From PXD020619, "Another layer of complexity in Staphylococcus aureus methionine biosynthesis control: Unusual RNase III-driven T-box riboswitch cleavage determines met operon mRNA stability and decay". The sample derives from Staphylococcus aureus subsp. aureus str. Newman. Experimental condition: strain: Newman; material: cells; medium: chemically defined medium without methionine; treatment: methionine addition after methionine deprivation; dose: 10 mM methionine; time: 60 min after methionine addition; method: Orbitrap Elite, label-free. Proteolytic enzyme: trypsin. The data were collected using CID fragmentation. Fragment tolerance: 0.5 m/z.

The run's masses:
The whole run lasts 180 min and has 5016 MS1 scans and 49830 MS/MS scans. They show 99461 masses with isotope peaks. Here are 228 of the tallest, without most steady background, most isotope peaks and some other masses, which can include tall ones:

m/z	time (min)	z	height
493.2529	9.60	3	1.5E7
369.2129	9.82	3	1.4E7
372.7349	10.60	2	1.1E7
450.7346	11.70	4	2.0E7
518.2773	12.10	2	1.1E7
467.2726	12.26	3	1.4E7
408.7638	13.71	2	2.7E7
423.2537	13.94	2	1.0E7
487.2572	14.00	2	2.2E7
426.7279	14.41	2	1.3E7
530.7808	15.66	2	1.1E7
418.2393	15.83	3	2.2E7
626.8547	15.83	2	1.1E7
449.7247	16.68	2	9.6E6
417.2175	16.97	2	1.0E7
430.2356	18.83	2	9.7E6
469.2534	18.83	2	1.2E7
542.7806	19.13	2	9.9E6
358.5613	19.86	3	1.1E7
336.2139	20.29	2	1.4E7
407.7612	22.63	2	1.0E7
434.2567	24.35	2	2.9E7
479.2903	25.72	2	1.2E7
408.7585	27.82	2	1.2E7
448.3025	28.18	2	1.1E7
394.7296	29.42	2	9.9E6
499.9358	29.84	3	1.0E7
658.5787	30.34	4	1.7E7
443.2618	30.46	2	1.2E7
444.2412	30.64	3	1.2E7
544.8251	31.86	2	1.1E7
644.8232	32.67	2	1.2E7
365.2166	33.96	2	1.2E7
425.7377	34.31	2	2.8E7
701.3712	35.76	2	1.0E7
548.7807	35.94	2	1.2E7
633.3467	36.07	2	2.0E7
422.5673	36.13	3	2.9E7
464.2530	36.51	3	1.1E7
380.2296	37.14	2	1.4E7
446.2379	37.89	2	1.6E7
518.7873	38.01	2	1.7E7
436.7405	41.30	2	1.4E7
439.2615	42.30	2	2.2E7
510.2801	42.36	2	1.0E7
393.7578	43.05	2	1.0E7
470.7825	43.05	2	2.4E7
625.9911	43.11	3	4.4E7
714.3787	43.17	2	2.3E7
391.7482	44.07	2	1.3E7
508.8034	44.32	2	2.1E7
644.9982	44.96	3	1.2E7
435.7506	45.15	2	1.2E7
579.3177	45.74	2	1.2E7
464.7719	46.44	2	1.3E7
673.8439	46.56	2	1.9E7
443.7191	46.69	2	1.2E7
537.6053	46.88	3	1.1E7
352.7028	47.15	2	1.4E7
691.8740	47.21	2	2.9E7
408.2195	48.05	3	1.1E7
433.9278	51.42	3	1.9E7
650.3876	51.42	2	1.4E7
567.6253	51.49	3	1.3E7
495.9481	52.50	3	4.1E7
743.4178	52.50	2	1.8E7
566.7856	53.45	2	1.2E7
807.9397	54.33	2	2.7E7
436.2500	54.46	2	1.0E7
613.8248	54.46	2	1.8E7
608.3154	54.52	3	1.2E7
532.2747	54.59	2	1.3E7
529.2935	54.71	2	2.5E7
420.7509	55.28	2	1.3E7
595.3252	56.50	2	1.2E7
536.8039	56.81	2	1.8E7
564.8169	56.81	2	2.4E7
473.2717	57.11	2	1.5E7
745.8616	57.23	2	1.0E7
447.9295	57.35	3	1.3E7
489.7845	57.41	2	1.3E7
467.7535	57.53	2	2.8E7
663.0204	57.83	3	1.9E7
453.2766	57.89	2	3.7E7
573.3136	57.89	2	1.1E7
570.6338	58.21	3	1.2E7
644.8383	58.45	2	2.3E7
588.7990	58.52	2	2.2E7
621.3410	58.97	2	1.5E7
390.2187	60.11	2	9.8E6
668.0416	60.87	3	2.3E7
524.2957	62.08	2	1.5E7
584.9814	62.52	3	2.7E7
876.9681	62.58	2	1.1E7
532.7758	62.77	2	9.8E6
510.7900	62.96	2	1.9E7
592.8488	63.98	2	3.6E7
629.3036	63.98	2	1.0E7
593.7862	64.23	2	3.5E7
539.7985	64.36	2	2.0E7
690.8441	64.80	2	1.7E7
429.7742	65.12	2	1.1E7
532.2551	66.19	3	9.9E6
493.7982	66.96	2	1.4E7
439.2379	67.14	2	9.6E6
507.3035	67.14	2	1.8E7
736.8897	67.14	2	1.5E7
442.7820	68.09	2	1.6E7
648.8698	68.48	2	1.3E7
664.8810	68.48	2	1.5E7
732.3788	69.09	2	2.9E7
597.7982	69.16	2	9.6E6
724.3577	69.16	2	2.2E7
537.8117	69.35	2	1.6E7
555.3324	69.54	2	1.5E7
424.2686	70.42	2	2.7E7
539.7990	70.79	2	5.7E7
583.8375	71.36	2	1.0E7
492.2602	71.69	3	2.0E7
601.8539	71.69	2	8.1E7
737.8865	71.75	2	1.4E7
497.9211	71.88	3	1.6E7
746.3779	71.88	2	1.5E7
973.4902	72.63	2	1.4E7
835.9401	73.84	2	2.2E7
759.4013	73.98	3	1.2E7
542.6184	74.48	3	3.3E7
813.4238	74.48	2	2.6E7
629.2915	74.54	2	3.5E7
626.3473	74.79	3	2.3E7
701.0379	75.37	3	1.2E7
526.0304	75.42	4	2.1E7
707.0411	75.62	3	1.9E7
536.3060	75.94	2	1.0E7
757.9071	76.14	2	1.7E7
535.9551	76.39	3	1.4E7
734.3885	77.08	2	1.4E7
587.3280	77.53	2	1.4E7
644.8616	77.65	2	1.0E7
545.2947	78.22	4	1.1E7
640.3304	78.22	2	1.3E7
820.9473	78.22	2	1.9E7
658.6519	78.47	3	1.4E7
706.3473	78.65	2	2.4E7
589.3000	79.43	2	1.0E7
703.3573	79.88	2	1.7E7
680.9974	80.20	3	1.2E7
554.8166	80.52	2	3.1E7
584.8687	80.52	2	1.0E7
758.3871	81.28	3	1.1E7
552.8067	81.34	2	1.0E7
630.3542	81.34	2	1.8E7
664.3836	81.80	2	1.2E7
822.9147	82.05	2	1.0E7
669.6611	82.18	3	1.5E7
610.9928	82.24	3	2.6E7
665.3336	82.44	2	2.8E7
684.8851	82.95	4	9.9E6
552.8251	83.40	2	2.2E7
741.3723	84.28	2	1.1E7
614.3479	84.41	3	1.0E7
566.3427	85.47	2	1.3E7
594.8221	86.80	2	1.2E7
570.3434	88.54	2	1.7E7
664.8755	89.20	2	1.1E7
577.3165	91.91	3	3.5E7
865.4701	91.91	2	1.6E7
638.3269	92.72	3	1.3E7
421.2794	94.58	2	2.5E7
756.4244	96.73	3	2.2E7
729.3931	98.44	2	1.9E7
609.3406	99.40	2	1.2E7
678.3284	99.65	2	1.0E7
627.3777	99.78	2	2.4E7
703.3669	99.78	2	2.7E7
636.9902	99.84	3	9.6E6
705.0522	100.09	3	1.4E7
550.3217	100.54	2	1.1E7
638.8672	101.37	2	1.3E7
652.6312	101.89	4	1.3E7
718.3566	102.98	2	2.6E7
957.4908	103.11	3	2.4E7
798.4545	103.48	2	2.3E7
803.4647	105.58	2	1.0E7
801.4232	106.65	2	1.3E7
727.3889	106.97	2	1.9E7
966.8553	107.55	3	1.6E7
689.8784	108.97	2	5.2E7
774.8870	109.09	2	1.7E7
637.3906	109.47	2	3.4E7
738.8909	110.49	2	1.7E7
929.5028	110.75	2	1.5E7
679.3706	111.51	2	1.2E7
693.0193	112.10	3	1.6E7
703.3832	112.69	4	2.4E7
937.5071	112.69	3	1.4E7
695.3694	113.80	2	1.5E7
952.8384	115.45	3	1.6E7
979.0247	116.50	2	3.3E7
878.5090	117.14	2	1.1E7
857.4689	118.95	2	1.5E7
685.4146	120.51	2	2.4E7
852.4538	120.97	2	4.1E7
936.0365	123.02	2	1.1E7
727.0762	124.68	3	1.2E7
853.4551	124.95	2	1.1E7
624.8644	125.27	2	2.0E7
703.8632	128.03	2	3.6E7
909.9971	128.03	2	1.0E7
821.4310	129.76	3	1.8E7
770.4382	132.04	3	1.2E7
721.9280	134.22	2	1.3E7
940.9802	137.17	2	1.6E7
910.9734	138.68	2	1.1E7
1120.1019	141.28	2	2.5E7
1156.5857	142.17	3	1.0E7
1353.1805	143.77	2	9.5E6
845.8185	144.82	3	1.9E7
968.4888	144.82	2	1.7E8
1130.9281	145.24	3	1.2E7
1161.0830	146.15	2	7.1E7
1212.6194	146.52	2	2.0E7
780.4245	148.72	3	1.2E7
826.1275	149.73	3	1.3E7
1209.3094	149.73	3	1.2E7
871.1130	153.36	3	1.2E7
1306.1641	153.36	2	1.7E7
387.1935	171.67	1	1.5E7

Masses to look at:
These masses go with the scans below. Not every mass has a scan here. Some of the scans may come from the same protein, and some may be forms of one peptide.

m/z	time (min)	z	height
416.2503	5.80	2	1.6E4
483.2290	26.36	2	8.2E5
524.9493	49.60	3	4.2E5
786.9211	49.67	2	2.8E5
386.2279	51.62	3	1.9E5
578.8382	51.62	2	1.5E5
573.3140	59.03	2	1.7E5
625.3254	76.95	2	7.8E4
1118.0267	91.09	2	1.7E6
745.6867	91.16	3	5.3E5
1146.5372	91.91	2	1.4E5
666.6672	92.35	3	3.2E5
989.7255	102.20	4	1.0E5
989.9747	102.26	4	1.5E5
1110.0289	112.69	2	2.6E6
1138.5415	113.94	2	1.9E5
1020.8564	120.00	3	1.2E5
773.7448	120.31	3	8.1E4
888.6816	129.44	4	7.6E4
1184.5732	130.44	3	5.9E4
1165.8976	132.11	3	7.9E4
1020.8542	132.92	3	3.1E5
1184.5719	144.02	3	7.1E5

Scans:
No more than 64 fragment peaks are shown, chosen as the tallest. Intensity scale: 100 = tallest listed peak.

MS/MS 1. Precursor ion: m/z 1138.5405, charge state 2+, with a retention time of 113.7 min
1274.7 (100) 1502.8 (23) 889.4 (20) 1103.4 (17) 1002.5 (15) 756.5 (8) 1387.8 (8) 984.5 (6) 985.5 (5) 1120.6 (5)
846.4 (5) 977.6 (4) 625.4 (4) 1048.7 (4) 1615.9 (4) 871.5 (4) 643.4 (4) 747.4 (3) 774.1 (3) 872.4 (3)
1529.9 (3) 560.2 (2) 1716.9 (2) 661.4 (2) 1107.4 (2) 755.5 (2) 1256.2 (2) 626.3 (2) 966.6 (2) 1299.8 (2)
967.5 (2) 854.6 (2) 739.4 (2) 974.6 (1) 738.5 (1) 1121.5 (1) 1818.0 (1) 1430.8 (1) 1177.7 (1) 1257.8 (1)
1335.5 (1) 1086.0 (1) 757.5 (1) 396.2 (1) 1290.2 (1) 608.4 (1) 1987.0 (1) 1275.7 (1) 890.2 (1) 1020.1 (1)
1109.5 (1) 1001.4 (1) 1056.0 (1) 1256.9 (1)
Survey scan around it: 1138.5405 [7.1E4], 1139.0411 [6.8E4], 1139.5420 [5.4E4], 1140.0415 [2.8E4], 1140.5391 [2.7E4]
What each peak is:
1274.7  y11
1502.8  y13
889.4  b8
1002.5  b9
756.5  b7-H2O
1387.8  y12
984.5  b9-H2O
846.4  y7
977.6  y8
1048.7  y9
1615.9  y14
871.5  b8-H2O
643.4  b6-H2O
747.4  y6
1529.9  b14
560.2  b5
661.4  b6
1987.0  b18
1275.7  y11 isotope
Likeliest peptide: (cam)-ATDNTTIDIPEAMVNTELDR
Certainty: 50%
Not ruled out: ATD(cam)NTTIDIPEAMVNTELDR, probability 15%
Too few site-determining ions to place the modification firmly.
Source protein: Trigger factor (tig, P66934), if the peptide is right

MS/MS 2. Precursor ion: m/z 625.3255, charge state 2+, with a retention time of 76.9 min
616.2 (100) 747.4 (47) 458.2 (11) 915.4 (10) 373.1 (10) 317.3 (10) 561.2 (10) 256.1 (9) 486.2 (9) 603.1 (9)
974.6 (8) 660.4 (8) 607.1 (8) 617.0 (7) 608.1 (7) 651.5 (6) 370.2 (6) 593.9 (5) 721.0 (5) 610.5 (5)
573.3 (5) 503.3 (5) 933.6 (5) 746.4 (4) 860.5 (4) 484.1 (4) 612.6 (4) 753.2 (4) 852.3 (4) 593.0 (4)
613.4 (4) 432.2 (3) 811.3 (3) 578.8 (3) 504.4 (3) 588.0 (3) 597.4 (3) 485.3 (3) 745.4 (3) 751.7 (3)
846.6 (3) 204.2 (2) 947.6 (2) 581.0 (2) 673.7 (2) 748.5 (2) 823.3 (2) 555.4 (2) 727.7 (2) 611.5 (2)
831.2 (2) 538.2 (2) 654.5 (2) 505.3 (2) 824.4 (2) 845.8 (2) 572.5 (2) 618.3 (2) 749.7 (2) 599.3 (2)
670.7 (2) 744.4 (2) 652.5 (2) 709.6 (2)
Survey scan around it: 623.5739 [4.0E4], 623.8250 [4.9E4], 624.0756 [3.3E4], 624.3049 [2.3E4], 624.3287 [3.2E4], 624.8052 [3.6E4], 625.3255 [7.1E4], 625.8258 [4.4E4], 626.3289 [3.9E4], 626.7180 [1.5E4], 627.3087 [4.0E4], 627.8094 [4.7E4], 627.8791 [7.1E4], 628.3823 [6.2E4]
What each peak is: no ion series assigned
Likeliest peptide: unknown

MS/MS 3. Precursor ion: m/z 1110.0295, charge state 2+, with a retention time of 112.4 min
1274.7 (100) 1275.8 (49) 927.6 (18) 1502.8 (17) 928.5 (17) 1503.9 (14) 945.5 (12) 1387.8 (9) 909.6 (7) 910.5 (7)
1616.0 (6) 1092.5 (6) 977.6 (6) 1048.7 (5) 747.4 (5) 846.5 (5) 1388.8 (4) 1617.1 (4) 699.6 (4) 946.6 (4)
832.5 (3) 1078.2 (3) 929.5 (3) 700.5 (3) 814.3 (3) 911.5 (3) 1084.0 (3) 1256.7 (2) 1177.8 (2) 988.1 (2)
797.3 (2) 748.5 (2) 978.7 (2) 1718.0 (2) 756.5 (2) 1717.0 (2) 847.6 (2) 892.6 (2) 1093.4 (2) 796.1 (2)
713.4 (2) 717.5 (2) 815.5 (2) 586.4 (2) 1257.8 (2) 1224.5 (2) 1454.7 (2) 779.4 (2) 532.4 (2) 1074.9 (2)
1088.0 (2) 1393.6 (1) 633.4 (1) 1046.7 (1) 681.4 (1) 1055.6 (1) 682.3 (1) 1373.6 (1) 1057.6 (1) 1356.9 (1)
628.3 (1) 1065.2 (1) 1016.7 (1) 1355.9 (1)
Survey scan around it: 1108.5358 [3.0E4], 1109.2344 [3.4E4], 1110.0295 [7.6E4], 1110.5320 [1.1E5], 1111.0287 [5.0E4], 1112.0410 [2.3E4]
What each peak is:
1274.7  y11
1275.8  y11 isotope
927.6  b9-H2O
1502.8  y13
1503.9  y13 isotope
945.5  b9
1387.8  y12
909.6  y16^2
1616.0  y14
977.6  y8
1048.7  y9
747.4  y6
846.5  y7
1388.8  y12 isotope
1617.1  y14 isotope
699.6  b7-H2O
946.6  b9 isotope
832.5  b8
814.3  b8-H2O
1256.7  y11-H2O
1177.8  y10
748.5  y6 isotope
978.7  y8 isotope
847.6  y7 isotope
633.4  y5
Likeliest peptide: ATDNTTIDIPEAMVNTELDR
Certainty: 99%
Source protein: Trigger factor (tig, P66934)

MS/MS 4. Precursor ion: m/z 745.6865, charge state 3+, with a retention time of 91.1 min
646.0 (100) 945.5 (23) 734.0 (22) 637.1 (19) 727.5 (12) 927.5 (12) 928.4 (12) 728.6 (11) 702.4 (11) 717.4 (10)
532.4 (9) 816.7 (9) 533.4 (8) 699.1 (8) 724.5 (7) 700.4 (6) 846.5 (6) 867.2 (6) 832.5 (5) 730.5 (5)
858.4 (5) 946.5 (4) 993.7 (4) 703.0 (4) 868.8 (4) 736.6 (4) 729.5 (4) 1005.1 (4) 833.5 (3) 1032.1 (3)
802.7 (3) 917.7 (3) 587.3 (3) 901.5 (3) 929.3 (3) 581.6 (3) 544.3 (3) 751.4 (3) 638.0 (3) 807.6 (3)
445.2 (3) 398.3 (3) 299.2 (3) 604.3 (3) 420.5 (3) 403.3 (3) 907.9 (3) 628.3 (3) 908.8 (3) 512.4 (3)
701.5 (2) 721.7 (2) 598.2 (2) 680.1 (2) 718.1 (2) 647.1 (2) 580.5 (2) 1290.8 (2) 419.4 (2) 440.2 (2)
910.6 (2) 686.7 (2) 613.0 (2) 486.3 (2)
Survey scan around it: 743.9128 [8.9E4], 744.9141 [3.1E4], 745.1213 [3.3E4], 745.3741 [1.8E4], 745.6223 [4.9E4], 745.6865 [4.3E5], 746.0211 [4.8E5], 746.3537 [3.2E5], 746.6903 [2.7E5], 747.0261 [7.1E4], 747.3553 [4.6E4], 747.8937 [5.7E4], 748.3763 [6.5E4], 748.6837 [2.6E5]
Compared with scan 3, this peptide measures about 15.99 Da heavier. The peaks in common include that scan's b8, b9 and y7. Moved by the same mass: that scan's y8 to 993.7, y11 to 1290.8.
What each peak is:
646.0  y11^2
945.5  b9
637.1  y11-H2O^2
927.5  b9-H2O
702.4  y12^2
717.4  b7
532.4  y4
816.7  y14^2
846.5  y7
867.2  y15^2
832.5  b8
946.5  b9 isotope
993.7  y8
833.5  b8 isotope
1032.1  y18^2
587.3  b6-NH3
604.3  b6
403.3  y3
1290.8  y11
486.3  b5-NH3
Likeliest peptide: ATDNTTIDIPEAM(ox)VNTELDR
Certainty: 99%
Source protein: Trigger factor (tig, P66934)

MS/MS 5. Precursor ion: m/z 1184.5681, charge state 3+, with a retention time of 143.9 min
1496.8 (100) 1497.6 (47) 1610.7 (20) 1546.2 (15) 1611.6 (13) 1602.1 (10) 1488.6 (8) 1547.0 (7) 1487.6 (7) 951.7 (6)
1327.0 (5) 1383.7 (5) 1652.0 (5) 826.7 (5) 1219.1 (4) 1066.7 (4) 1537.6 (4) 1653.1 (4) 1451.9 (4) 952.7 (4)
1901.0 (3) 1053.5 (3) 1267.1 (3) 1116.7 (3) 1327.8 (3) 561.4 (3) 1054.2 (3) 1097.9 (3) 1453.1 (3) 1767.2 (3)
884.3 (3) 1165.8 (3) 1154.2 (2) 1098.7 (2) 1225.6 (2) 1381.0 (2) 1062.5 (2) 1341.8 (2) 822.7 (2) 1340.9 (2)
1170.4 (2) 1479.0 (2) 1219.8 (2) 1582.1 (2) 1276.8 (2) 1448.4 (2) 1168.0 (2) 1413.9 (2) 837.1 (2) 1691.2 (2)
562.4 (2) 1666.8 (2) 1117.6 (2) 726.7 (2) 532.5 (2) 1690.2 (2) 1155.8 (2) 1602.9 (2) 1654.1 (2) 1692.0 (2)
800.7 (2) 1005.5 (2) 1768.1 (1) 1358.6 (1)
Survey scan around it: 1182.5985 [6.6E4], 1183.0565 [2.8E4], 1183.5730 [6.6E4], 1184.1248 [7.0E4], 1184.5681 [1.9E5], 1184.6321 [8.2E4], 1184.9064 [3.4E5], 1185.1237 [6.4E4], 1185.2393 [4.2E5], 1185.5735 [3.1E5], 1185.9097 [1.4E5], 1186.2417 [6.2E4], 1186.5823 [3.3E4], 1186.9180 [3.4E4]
What each peak is:
1610.7  y28^2
1546.2  y27^2
1602.1  y28-NH3^2
951.7  y7
1327.0  y23^2
1652.0  y14
826.7  y14^2
1066.7  y8
1653.1  y14 isotope
1451.9  y12
952.7  y7 isotope
1901.0  b16
1116.7  b9
561.4  b4
1097.9  y19^2
1453.1  y12 isotope
884.3  y15^2
1165.8  y9
1154.2  y20^2
1341.8  b11-NH3
822.7  y6
1340.9  b11-H2O
1117.6  b9 isotope
Likeliest peptide: (cam)-FKEVPELTDEIANELDAEANTVDEYKENLR
Certainty: 60%
Not ruled out: FK(cam)EVPELTDEIANELDAEANTVDEYKENLR, probability 10%
Too few site-determining ions to place the modification firmly.
Source protein: Trigger factor (tig, P66934), if the peptide is right

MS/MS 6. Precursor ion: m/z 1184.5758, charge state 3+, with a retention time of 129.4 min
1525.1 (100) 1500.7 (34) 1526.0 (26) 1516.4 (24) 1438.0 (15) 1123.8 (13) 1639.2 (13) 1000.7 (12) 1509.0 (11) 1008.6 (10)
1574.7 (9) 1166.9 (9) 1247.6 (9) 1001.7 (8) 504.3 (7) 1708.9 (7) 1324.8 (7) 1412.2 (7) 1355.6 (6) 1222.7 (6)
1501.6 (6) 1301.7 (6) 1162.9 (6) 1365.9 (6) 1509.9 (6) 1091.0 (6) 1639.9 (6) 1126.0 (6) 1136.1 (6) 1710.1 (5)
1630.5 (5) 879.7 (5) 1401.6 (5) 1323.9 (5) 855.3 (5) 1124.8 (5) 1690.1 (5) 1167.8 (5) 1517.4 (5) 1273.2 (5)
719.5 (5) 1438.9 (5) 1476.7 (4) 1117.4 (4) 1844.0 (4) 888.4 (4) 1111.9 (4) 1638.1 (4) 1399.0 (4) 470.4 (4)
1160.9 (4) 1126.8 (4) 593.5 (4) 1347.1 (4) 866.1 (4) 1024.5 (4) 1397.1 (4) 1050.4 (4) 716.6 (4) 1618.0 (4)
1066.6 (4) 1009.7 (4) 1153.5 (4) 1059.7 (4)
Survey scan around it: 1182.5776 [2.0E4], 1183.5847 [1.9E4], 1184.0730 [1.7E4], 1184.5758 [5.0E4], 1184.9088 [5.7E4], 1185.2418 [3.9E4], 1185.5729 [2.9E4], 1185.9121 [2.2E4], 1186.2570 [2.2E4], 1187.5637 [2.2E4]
What each peak is:
1525.1  y26^2
1438.0  y11
1123.8  y8
1639.2  y28^2
1509.0  y12
1008.6  y7
1574.7  y27^2
1247.6  y21^2
504.3  b4
1708.9  y14
1222.7  y9
1301.7  b11
1509.9  y12 isotope
1710.1  y14 isotope
879.7  y6
1323.9  y10
855.3  y14^2
1124.8  y8 isotope
719.5  y11^2
1438.9  y11 isotope
1844.0  b16
1638.1  y13
716.6  y5
1009.7  y7 isotope
1059.7  b9
Likeliest peptide: FKEVPELTDEIANELDAEANTVDEYK(cam)ENLR
Certainty: 50%
Not ruled out: FKEVPELTDEIANELDAEANTVDEYKE(cam)NLR, probability 20%
Too few site-determining ions to place the modification firmly.
Source protein: Trigger factor (tig, P66934), if the peptide is right

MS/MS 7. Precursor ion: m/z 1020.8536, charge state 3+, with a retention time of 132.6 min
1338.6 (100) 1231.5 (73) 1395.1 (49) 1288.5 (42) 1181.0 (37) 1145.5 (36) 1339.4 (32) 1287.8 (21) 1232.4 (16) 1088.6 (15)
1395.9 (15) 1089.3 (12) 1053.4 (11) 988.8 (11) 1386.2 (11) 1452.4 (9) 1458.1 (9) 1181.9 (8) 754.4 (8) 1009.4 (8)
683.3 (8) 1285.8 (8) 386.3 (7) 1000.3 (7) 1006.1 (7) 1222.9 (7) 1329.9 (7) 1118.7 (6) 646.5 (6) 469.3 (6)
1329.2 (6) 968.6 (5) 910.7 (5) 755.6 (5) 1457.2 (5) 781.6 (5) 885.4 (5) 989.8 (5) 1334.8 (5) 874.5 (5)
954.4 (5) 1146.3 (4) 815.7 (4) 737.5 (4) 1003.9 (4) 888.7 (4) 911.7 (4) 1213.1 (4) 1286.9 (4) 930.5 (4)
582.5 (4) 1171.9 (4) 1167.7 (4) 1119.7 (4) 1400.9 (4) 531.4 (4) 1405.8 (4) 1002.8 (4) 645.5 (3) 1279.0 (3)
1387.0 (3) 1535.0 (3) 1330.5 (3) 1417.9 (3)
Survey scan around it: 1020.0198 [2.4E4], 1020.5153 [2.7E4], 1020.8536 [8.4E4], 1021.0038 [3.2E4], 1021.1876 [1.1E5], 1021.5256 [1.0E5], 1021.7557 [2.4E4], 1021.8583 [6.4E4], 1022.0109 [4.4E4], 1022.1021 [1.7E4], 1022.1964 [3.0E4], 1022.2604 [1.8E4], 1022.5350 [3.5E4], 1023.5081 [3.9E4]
What each peak is:
1338.6  y24^2
1231.5  y22^2
1395.1  y25^2
1181.0  y21^2
1145.5  y20^2
1287.8  y23^2
1088.6  y19^2
1053.4  y18^2
988.8  y17^2
1458.1  b26^2
754.4  b7-H2O
1285.8  b12
386.3  b3
1118.7  y9
646.5  y5
469.3  b4-H2O
885.4  b8
1334.8  y11
874.5  y7
888.7  y15^2
1286.9  b12 isotope
1119.7  y9 isotope
1405.8  y12
Likeliest peptide: (cam)-TNLTLTAIAEAEKIEATDEDIDKELEK
Certainty: 55%
Source protein: Trigger factor (tig, P66934), if the peptide is right

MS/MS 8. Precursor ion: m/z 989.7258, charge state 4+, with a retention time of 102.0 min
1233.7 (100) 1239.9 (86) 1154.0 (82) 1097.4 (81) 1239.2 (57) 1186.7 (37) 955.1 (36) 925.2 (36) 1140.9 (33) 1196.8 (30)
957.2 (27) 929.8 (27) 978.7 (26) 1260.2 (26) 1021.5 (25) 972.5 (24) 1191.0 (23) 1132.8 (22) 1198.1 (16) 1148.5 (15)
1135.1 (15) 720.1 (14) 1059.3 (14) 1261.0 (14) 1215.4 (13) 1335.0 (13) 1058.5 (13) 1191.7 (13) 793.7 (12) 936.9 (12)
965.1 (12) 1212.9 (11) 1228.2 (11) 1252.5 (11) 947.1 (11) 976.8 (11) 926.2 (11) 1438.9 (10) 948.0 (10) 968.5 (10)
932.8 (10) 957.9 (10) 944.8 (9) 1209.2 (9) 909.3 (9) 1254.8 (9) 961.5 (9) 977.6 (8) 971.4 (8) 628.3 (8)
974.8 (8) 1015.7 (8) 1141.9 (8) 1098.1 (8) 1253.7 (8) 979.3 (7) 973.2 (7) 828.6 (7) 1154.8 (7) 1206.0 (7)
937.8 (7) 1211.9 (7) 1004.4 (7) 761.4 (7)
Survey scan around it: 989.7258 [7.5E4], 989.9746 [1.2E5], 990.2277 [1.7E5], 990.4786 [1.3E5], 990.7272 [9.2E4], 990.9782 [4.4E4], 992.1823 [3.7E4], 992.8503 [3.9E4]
What each peak is:
1154.0  y29^3
1097.4  b19^2 or y18^2
1239.2  y31^3
1140.9  y19^2
1335.0  y22^2
947.1  y15^2
1211.9  b21^2
1004.4  y16^2
Likeliest peptide: IQQQGLDLQTYFQISGQDETQLREQM(ox)KDDAEQR
Certainty: 90%
Source protein: Trigger factor (tig, P66934)

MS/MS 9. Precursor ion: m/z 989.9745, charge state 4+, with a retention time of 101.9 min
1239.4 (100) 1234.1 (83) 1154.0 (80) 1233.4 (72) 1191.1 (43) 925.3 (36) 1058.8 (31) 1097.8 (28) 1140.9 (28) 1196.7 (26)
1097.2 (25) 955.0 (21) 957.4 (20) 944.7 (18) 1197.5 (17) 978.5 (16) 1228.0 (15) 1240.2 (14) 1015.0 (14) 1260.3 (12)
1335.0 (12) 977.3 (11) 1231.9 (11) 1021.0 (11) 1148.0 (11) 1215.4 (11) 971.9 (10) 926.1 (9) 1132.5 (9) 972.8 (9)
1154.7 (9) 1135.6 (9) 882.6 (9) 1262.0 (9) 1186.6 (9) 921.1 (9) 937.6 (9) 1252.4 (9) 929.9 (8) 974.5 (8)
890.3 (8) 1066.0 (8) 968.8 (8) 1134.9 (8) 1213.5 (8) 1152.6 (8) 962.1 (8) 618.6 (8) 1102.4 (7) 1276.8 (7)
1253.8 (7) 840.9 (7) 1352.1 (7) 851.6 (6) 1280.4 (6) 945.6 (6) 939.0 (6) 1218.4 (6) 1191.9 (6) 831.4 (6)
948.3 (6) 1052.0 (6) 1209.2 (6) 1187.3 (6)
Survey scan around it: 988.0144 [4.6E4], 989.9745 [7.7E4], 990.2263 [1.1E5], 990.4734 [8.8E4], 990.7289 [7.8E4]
What each peak is:
1239.4  y31^3
1154.0  y29^3
1058.8  y26^3
1140.9  y19^2
944.7  y23^3
1335.0  y22^2
1021.0  y25^3
882.6  y14^2 or b15^2
890.3  y22^3
Likeliest peptide: IQQQGLDLQTYFQISGQDETQLREQM(ox)KDDAEQR picked at isotope +1
Certainty: 45%
Not ruled out: IQQQGLDLQTYFQISGQ(deam)DETQLREQM(ox)KDDAEQR, probability 20%; IQQQGLDLQTYFQ(deam)ISGQDETQLREQM(ox)KDDAEQR, probability 5%
Source protein: Trigger factor (tig, P66934), if the peptide is right

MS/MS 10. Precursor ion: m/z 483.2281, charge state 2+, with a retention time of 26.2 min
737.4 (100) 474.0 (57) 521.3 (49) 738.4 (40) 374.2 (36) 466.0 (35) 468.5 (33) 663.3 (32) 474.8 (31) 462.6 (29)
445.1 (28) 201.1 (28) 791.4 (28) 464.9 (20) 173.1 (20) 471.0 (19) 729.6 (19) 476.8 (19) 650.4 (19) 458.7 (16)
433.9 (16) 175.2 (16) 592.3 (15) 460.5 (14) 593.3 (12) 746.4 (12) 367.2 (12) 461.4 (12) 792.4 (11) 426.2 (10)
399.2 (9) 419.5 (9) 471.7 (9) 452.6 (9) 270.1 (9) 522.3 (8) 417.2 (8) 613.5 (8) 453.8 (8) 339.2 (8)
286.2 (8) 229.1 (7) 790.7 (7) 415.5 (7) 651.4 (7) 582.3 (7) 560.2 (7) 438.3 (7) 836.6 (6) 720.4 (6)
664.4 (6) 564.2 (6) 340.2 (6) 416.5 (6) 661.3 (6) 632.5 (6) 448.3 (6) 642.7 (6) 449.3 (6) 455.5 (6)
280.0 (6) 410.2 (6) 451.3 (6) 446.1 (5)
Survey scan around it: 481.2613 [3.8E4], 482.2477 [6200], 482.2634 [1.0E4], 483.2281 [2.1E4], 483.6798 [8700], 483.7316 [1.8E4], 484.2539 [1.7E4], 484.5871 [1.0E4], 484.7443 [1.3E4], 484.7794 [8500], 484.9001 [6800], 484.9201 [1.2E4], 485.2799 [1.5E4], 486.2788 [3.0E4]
What each peak is: no ion series assigned
Likeliest peptide: none found

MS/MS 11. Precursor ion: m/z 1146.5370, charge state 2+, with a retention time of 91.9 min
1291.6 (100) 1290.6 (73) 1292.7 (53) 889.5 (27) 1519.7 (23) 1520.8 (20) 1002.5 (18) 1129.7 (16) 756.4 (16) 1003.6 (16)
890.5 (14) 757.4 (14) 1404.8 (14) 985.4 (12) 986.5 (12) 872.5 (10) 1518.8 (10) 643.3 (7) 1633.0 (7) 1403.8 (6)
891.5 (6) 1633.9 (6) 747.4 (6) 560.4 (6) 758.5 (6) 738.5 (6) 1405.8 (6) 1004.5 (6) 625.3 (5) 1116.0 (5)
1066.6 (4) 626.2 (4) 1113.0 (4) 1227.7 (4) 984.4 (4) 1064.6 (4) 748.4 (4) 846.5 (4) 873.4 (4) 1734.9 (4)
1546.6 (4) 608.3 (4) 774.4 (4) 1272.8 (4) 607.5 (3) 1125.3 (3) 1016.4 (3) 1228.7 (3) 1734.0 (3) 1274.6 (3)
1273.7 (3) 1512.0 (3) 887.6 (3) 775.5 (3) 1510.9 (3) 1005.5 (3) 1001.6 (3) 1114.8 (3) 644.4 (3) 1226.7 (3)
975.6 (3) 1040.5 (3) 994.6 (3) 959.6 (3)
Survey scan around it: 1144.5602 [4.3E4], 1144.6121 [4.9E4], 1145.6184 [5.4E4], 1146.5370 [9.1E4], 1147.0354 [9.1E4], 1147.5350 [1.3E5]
What each peak is:
1290.6  y11
889.5  b8
1002.5  b9
756.4  b7-H2O
890.5  b8 isotope
872.5  b8-NH3
1518.8  y13
643.3  b6-H2O
1403.8  y12
747.4  y6
560.4  b5
1064.6  y9
846.5  y7
873.4  b8-NH3 isotope
774.4  b7
975.6  y8-H2O
Likeliest peptide: (cam)-ATDNTTIDIPEAM(ox)VNTELDR
Certainty: 30%
Source protein: Trigger factor (tig, P66934), if the peptide is right

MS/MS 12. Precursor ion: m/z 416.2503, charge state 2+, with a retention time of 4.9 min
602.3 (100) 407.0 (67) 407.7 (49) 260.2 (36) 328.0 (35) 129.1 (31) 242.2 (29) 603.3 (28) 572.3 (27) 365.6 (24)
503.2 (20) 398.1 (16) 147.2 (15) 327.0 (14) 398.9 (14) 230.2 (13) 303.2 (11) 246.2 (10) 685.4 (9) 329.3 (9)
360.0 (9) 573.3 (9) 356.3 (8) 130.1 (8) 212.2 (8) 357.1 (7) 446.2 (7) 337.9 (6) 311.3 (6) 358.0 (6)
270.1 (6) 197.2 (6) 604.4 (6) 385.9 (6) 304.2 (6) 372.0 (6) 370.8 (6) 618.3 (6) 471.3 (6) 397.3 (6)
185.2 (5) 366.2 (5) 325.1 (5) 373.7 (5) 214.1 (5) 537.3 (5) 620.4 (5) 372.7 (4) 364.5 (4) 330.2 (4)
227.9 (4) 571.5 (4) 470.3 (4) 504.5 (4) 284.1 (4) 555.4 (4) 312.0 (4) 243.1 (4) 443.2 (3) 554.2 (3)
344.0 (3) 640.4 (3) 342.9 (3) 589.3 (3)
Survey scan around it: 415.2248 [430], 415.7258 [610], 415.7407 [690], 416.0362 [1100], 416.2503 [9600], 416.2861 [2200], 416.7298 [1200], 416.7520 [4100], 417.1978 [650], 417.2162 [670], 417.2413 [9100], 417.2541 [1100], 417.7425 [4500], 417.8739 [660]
What each peak is:
602.3  y5
407.0  parent-H2O^2
260.2  y2
129.1  y1-H2O
242.2  y2-H2O
603.3  y5 isotope
572.3  b5
503.2  y4
147.2  y1
230.2  b2
685.4  b6
329.3  b3
573.3  b5 isotope
212.2  b2-H2O
311.3  b3-H2O
443.2  b4
554.2  b5-H2O
Likeliest peptide: TKVNEIK
Certainty: 90%
Source protein: Trigger factor (tig, P66934)

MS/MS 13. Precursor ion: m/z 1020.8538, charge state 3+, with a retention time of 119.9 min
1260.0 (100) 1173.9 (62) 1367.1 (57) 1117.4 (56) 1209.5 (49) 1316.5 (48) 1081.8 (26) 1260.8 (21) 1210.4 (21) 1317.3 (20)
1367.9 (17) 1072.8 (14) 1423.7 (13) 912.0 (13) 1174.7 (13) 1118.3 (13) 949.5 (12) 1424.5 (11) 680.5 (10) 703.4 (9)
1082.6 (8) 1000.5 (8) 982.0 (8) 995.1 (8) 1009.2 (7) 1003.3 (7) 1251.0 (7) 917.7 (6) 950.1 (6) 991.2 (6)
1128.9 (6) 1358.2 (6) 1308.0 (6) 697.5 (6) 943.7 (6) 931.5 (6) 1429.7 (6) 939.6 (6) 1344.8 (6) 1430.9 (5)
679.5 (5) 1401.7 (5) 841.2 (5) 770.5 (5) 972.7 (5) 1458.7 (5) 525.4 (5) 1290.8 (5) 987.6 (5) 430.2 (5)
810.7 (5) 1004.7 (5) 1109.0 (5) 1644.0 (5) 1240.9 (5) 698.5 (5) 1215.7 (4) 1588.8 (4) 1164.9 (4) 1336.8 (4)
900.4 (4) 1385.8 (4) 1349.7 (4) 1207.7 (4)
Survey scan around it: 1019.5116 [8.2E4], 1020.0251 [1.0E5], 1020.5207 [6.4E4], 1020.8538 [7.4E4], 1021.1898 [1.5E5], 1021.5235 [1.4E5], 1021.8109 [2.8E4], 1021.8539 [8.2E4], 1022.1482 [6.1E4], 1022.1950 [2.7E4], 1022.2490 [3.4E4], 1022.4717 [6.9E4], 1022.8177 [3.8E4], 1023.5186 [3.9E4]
What each peak is:
1260.0  y22^2
1173.9  y20^2
1367.1  y24^2
1117.4  y19^2
1209.5  y21^2
1316.5  y23^2
1081.8  y18^2
1072.8  y18-H2O^2
1423.7  y25^2
949.5  y25^3
703.4  y5
1000.5  a10
697.5  b7-H2O
931.5  y7
1290.8  y10
430.2  b4
1336.8  b24^2
Likeliest peptide: TNLTLTAIAEAEKIEATDEDIDK(cam)ELEK
Certainty: 25%
Not ruled out: TNLTLTAIAEAEKIEATDEDIDKE(cam)LEK, probability 10%; TNLTLTAIAEAEKIEATDEDIDKELE(cam)K, probability 10%; TNLTLTAIAEAEK(cam)IEATDEDIDKELEK, probability 10%
Too few site-determining ions to place the modification firmly.
Source protein: Trigger factor (tig, P66934), if the peptide is right

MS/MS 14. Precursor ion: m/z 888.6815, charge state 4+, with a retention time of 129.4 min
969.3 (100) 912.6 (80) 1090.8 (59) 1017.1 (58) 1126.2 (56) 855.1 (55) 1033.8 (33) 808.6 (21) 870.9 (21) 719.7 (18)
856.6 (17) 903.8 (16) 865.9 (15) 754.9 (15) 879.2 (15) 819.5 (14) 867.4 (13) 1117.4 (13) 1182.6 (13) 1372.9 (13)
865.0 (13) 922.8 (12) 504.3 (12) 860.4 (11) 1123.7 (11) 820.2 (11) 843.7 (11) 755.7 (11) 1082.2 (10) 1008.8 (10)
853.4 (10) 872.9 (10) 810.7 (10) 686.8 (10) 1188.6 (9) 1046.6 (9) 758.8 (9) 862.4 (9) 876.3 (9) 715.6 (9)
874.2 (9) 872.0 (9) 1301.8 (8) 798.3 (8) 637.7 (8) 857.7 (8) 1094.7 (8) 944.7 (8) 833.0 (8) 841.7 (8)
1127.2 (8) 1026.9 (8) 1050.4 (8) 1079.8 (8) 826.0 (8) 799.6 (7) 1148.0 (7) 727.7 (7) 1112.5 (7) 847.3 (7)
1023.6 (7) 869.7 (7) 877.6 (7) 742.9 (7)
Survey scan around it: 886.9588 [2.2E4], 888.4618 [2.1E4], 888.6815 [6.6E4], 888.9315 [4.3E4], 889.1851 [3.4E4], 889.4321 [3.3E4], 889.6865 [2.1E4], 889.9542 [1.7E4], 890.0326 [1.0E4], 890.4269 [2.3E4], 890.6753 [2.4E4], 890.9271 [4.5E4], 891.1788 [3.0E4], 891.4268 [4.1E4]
What each peak is:
969.3  y16^2
912.6  y15^2
1090.8  y18^2
1017.1  y26^3
1126.2  y19^2
855.1  y14^2
1033.8  y17^2
808.6  b14^2
719.7  y11^2
819.5  y13^2
1182.6  y20^2
1372.9  b12
865.0  b15^2
922.8  b16^2
504.3  b4
1123.7  y8
843.7  b7
1008.8  y7
1188.6  b10
1301.8  b11
944.7  b8
727.7  y18^3
Likeliest peptide: FKEVPELTDEIANELDAEANTVDEYK(cam)ENLR
Certainty: 45%
Not ruled out: FKEVPELTDEIANELDAEANTVDEYKE(cam)NLR, probability 20%
Too few site-determining ions to place the modification firmly.
Source protein: Trigger factor (tig, P66934), if the peptide is right

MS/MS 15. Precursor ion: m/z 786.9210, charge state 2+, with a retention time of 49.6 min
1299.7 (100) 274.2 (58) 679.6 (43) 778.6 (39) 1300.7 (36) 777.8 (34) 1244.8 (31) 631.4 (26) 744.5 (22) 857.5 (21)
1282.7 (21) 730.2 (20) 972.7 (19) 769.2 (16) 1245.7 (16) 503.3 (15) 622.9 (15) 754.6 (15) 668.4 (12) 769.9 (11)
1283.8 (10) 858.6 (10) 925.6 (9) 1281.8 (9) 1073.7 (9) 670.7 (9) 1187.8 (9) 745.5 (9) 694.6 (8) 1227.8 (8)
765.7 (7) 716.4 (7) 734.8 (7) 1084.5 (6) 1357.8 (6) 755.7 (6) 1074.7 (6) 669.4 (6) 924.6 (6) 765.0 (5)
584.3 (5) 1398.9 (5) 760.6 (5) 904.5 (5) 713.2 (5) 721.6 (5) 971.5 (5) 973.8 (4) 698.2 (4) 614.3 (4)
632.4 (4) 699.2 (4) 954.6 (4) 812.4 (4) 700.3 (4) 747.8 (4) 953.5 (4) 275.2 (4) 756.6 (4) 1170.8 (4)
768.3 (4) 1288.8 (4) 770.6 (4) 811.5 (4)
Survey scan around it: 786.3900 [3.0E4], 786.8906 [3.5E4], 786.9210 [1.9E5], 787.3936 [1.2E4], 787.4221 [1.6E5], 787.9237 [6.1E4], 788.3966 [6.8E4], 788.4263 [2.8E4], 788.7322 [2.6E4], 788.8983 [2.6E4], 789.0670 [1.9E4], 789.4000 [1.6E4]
What each peak is:
1299.7  b12
274.2  y2
679.6  y12^2
1300.7  b12 isotope
777.8  parent-H2O^2
1244.8  y11
631.4  y5
744.5  y6
857.5  y7
1282.7  b12-NH3
730.2  y13^2
972.7  y8
1245.7  y11 isotope
503.3  y4
622.9  y11^2
1283.8  b12-NH3 isotope
858.6  y7 isotope
1281.8  b12-H2O
1073.7  y9
1187.8  y10
745.5  y6 isotope
1227.8  y11-NH3
716.4  b7
1357.8  y12
1074.7  y9 isotope
924.6  b9-H2O
584.3  b6-NH3
973.8  y8 isotope
632.4  y5 isotope
954.6  y8-H2O
812.4  b8-NH3
1170.8  y10-NH3
811.5  b8-H2O
Likeliest peptide: NTLGNTDIIKNDVR
Certainty: 99%
Source protein: Trigger factor (tig, P66934)

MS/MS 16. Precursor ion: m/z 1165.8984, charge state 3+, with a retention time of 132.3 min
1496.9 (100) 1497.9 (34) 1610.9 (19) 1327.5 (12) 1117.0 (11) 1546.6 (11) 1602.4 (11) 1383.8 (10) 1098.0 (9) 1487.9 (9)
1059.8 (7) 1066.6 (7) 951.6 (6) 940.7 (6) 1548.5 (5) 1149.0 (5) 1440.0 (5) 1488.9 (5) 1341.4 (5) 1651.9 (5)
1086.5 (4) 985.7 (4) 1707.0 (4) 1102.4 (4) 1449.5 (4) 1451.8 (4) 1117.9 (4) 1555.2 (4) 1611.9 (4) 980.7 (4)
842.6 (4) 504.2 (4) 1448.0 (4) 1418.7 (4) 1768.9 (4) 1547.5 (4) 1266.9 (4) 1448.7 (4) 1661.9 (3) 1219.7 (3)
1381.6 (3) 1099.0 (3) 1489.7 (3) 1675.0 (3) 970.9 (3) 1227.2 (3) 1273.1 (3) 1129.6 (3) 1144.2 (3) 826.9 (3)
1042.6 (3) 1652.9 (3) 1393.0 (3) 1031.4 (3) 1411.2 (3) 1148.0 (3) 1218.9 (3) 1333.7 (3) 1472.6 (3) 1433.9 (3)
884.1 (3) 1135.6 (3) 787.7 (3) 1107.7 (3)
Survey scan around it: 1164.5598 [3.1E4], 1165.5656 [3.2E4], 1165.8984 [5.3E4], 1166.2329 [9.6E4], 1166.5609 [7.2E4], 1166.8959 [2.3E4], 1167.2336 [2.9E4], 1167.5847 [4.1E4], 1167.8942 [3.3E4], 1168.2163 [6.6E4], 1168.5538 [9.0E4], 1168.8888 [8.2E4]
What each peak is:
1496.9  y26^2
1610.9  y28^2
1327.5  y23^2
1117.0  y29^3
1546.6  y27^2
1383.8  y24^2
1098.0  y19^2
1487.9  b13
1059.8  b9
1066.6  y8
951.6  y7
940.7  y16^2
1488.9  b13 isotope
1651.9  y14
1451.8  y12
1675.0  y29^2
1042.6  b9-NH3
1652.9  y14 isotope
1433.9  y12-H2O
884.1  y15^2
Likeliest peptide: FKEVPELTDEIAN(deam)ELDAEANTVDEYKENLR
Certainty: 60%
Not ruled out: FKEVPELTDEIANELDAEAN(deam)TVDEYKENLR, probability 35%
Too few site-determining ions to place the modification firmly.
Source protein: Trigger factor (tig, P66934)

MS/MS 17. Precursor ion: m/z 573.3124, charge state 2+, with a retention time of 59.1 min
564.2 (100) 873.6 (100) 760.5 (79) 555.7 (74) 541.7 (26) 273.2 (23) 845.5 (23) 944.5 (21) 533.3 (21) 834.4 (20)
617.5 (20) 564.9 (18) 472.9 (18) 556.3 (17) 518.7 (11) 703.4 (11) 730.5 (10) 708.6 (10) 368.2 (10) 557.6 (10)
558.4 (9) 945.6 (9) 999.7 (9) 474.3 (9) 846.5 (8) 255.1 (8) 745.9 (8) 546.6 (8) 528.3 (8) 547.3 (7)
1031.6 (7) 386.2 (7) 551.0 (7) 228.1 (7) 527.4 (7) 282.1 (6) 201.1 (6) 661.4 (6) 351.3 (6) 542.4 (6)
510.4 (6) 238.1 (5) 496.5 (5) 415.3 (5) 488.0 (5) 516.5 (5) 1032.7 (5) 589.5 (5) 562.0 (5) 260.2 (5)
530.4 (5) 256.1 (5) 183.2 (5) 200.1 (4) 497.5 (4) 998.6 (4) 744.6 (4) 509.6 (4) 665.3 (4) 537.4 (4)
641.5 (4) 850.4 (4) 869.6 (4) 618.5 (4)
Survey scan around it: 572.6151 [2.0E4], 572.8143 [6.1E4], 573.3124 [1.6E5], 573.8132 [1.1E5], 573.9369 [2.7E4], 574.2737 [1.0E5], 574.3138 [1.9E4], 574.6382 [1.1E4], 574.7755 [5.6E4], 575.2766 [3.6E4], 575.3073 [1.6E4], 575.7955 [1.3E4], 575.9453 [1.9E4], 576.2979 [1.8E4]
What each peak is: no ion series assigned
Likeliest peptide: unidentified

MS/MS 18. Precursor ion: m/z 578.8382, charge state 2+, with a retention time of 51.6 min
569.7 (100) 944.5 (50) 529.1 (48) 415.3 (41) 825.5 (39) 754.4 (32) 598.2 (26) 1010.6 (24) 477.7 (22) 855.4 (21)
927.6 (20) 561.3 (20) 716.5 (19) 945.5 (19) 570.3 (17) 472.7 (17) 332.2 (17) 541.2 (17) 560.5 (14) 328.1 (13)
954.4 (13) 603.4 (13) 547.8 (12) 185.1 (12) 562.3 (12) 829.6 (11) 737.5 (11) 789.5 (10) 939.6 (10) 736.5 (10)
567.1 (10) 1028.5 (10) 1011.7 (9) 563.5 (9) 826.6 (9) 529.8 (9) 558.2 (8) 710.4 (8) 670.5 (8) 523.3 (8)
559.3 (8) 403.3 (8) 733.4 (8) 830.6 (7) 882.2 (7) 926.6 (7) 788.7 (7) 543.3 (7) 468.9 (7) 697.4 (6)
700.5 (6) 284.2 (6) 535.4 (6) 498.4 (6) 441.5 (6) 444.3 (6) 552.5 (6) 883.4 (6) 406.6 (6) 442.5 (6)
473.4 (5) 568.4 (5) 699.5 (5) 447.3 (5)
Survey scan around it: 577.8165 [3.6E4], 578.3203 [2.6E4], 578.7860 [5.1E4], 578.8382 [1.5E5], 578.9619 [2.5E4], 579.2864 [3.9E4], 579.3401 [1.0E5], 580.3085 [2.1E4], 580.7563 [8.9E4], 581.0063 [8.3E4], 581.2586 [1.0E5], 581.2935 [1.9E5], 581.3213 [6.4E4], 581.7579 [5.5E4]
What each peak is:
569.7  parent-H2O^2
944.5  y8
529.1  y9^2
415.3  y7^2
825.5  b7
1010.6  b9
927.6  y8-NH3
716.5  y6
945.5  y8 isotope
472.7  y8^2
332.2  y3
328.1  b3
603.4  y5
185.1  a2
829.6  y7
939.6  b8
1011.7  b9 isotope
826.6  b7 isotope
710.4  b6
830.6  y7 isotope
926.6  y8-H2O
699.5  y6-NH3
447.3  y4
Likeliest peptide: VIDLLRDNAK
Certainty: 99%
Source protein: Trigger factor (tig, P66934)

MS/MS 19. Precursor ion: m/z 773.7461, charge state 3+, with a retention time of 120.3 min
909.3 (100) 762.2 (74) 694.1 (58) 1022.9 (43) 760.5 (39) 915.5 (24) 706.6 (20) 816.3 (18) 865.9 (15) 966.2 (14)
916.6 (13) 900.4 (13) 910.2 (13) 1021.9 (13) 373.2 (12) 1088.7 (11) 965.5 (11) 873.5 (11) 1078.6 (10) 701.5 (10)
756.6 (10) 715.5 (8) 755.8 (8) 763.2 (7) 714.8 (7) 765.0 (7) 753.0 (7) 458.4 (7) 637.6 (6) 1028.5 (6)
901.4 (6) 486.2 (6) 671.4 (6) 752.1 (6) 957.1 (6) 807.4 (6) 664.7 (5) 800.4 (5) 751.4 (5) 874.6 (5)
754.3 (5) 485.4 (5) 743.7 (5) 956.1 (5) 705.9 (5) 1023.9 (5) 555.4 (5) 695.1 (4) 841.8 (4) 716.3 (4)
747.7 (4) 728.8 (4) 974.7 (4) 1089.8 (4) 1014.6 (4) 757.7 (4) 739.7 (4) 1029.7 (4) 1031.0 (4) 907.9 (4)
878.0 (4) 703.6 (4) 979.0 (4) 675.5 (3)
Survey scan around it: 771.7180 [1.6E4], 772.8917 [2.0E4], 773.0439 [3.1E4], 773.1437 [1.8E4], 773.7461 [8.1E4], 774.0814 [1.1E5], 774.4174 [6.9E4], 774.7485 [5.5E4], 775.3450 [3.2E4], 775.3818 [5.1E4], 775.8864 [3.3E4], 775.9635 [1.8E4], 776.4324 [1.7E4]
What each peak is:
909.3  y16^2
694.1  y12^2
1022.9  y18^2
760.5  y7
915.5  b8-H2O
816.3  y14^2
865.9  b15^2 or y15^2
900.4  y16-H2O^2 or y16-NH3^2
373.2  y3 or b3-NH3
1088.7  y10
873.5  y8
1078.6  b19-NH3^2 or b19-H2O^2
637.6  y11^2
1028.5  b9-H2O
486.2  b4-NH3
671.4  b6-H2O
874.6  y8 isotope
1089.8  y10 isotope
1029.7  b9-H2O isotope
Likeliest peptide: QFNISVEDIK(cam)NTLGNTDIIK
Certainty: 90%
Source protein: Trigger factor (tig, P66934)

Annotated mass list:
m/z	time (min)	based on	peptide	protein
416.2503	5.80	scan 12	TKVNEIK	tig
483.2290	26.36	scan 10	unlabelled	-
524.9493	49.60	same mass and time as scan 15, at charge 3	NTLGNTDIIKNDVR	tig
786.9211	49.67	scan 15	NTLGNTDIIKNDVR	tig
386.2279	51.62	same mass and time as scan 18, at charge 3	VIDLLRDNAK	tig
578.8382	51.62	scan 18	VIDLLRDNAK	tig
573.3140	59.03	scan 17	unlabelled	-
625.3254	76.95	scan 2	unlabelled	-
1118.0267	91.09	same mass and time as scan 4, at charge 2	ATDNTTIDIPEAM(ox)VNTELDR	tig
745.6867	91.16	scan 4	ATDNTTIDIPEAM(ox)VNTELDR	tig
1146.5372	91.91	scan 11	(cam)-ATDNTTIDIPEAM(ox)VNTELDR (only a guess)	tig, if the peptide is right
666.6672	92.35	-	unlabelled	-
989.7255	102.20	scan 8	IQQQGLDLQTYFQISGQDETQLREQM(ox)KDDAEQR	tig
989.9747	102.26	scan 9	IQQQGLDLQTYFQISGQDETQLREQM(ox)KDDAEQR picked at isotope +1 (only a guess)	tig, if the peptide is right
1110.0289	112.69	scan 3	ATDNTTIDIPEAMVNTELDR	tig
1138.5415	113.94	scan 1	(cam)-ATDNTTIDIPEAMVNTELDR (only a guess)	tig, if the peptide is right
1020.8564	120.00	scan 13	TNLTLTAIAEAEKIEATDEDIDK(cam)ELEK (only a guess)	tig, if the peptide is right
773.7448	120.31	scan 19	QFNISVEDIK(cam)NTLGNTDIIK	tig
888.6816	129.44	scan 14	FKEVPELTDEIANELDAEANTVDEYK(cam)ENLR (only a guess)	tig, if the peptide is right
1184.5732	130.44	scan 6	FKEVPELTDEIANELDAEANTVDEYK(cam)ENLR (only a guess)	tig, if the peptide is right
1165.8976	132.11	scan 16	FKEVPELTDEIAN(deam)ELDAEANTVDEYKENLR (site uncertain)	tig
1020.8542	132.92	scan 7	(cam)-TNLTLTAIAEAEKIEATDEDIDKELEK (uncertain)	tig, if the peptide is right
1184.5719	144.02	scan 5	(cam)-FKEVPELTDEIANELDAEANTVDEYKENLR (uncertain)	tig, if the peptide is right

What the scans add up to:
- Scans 3, 4, 8, 12, 15, 16, 18 and 19: 7 peptides of Trigger factor (tig, P66934). These scans cover residues 237-273, 296-315, 324-356, 389-412 and 416-425 of its 433 residues. Scans 1, 5, 6, 7, 9, 11, 13 and 14 may belong here too.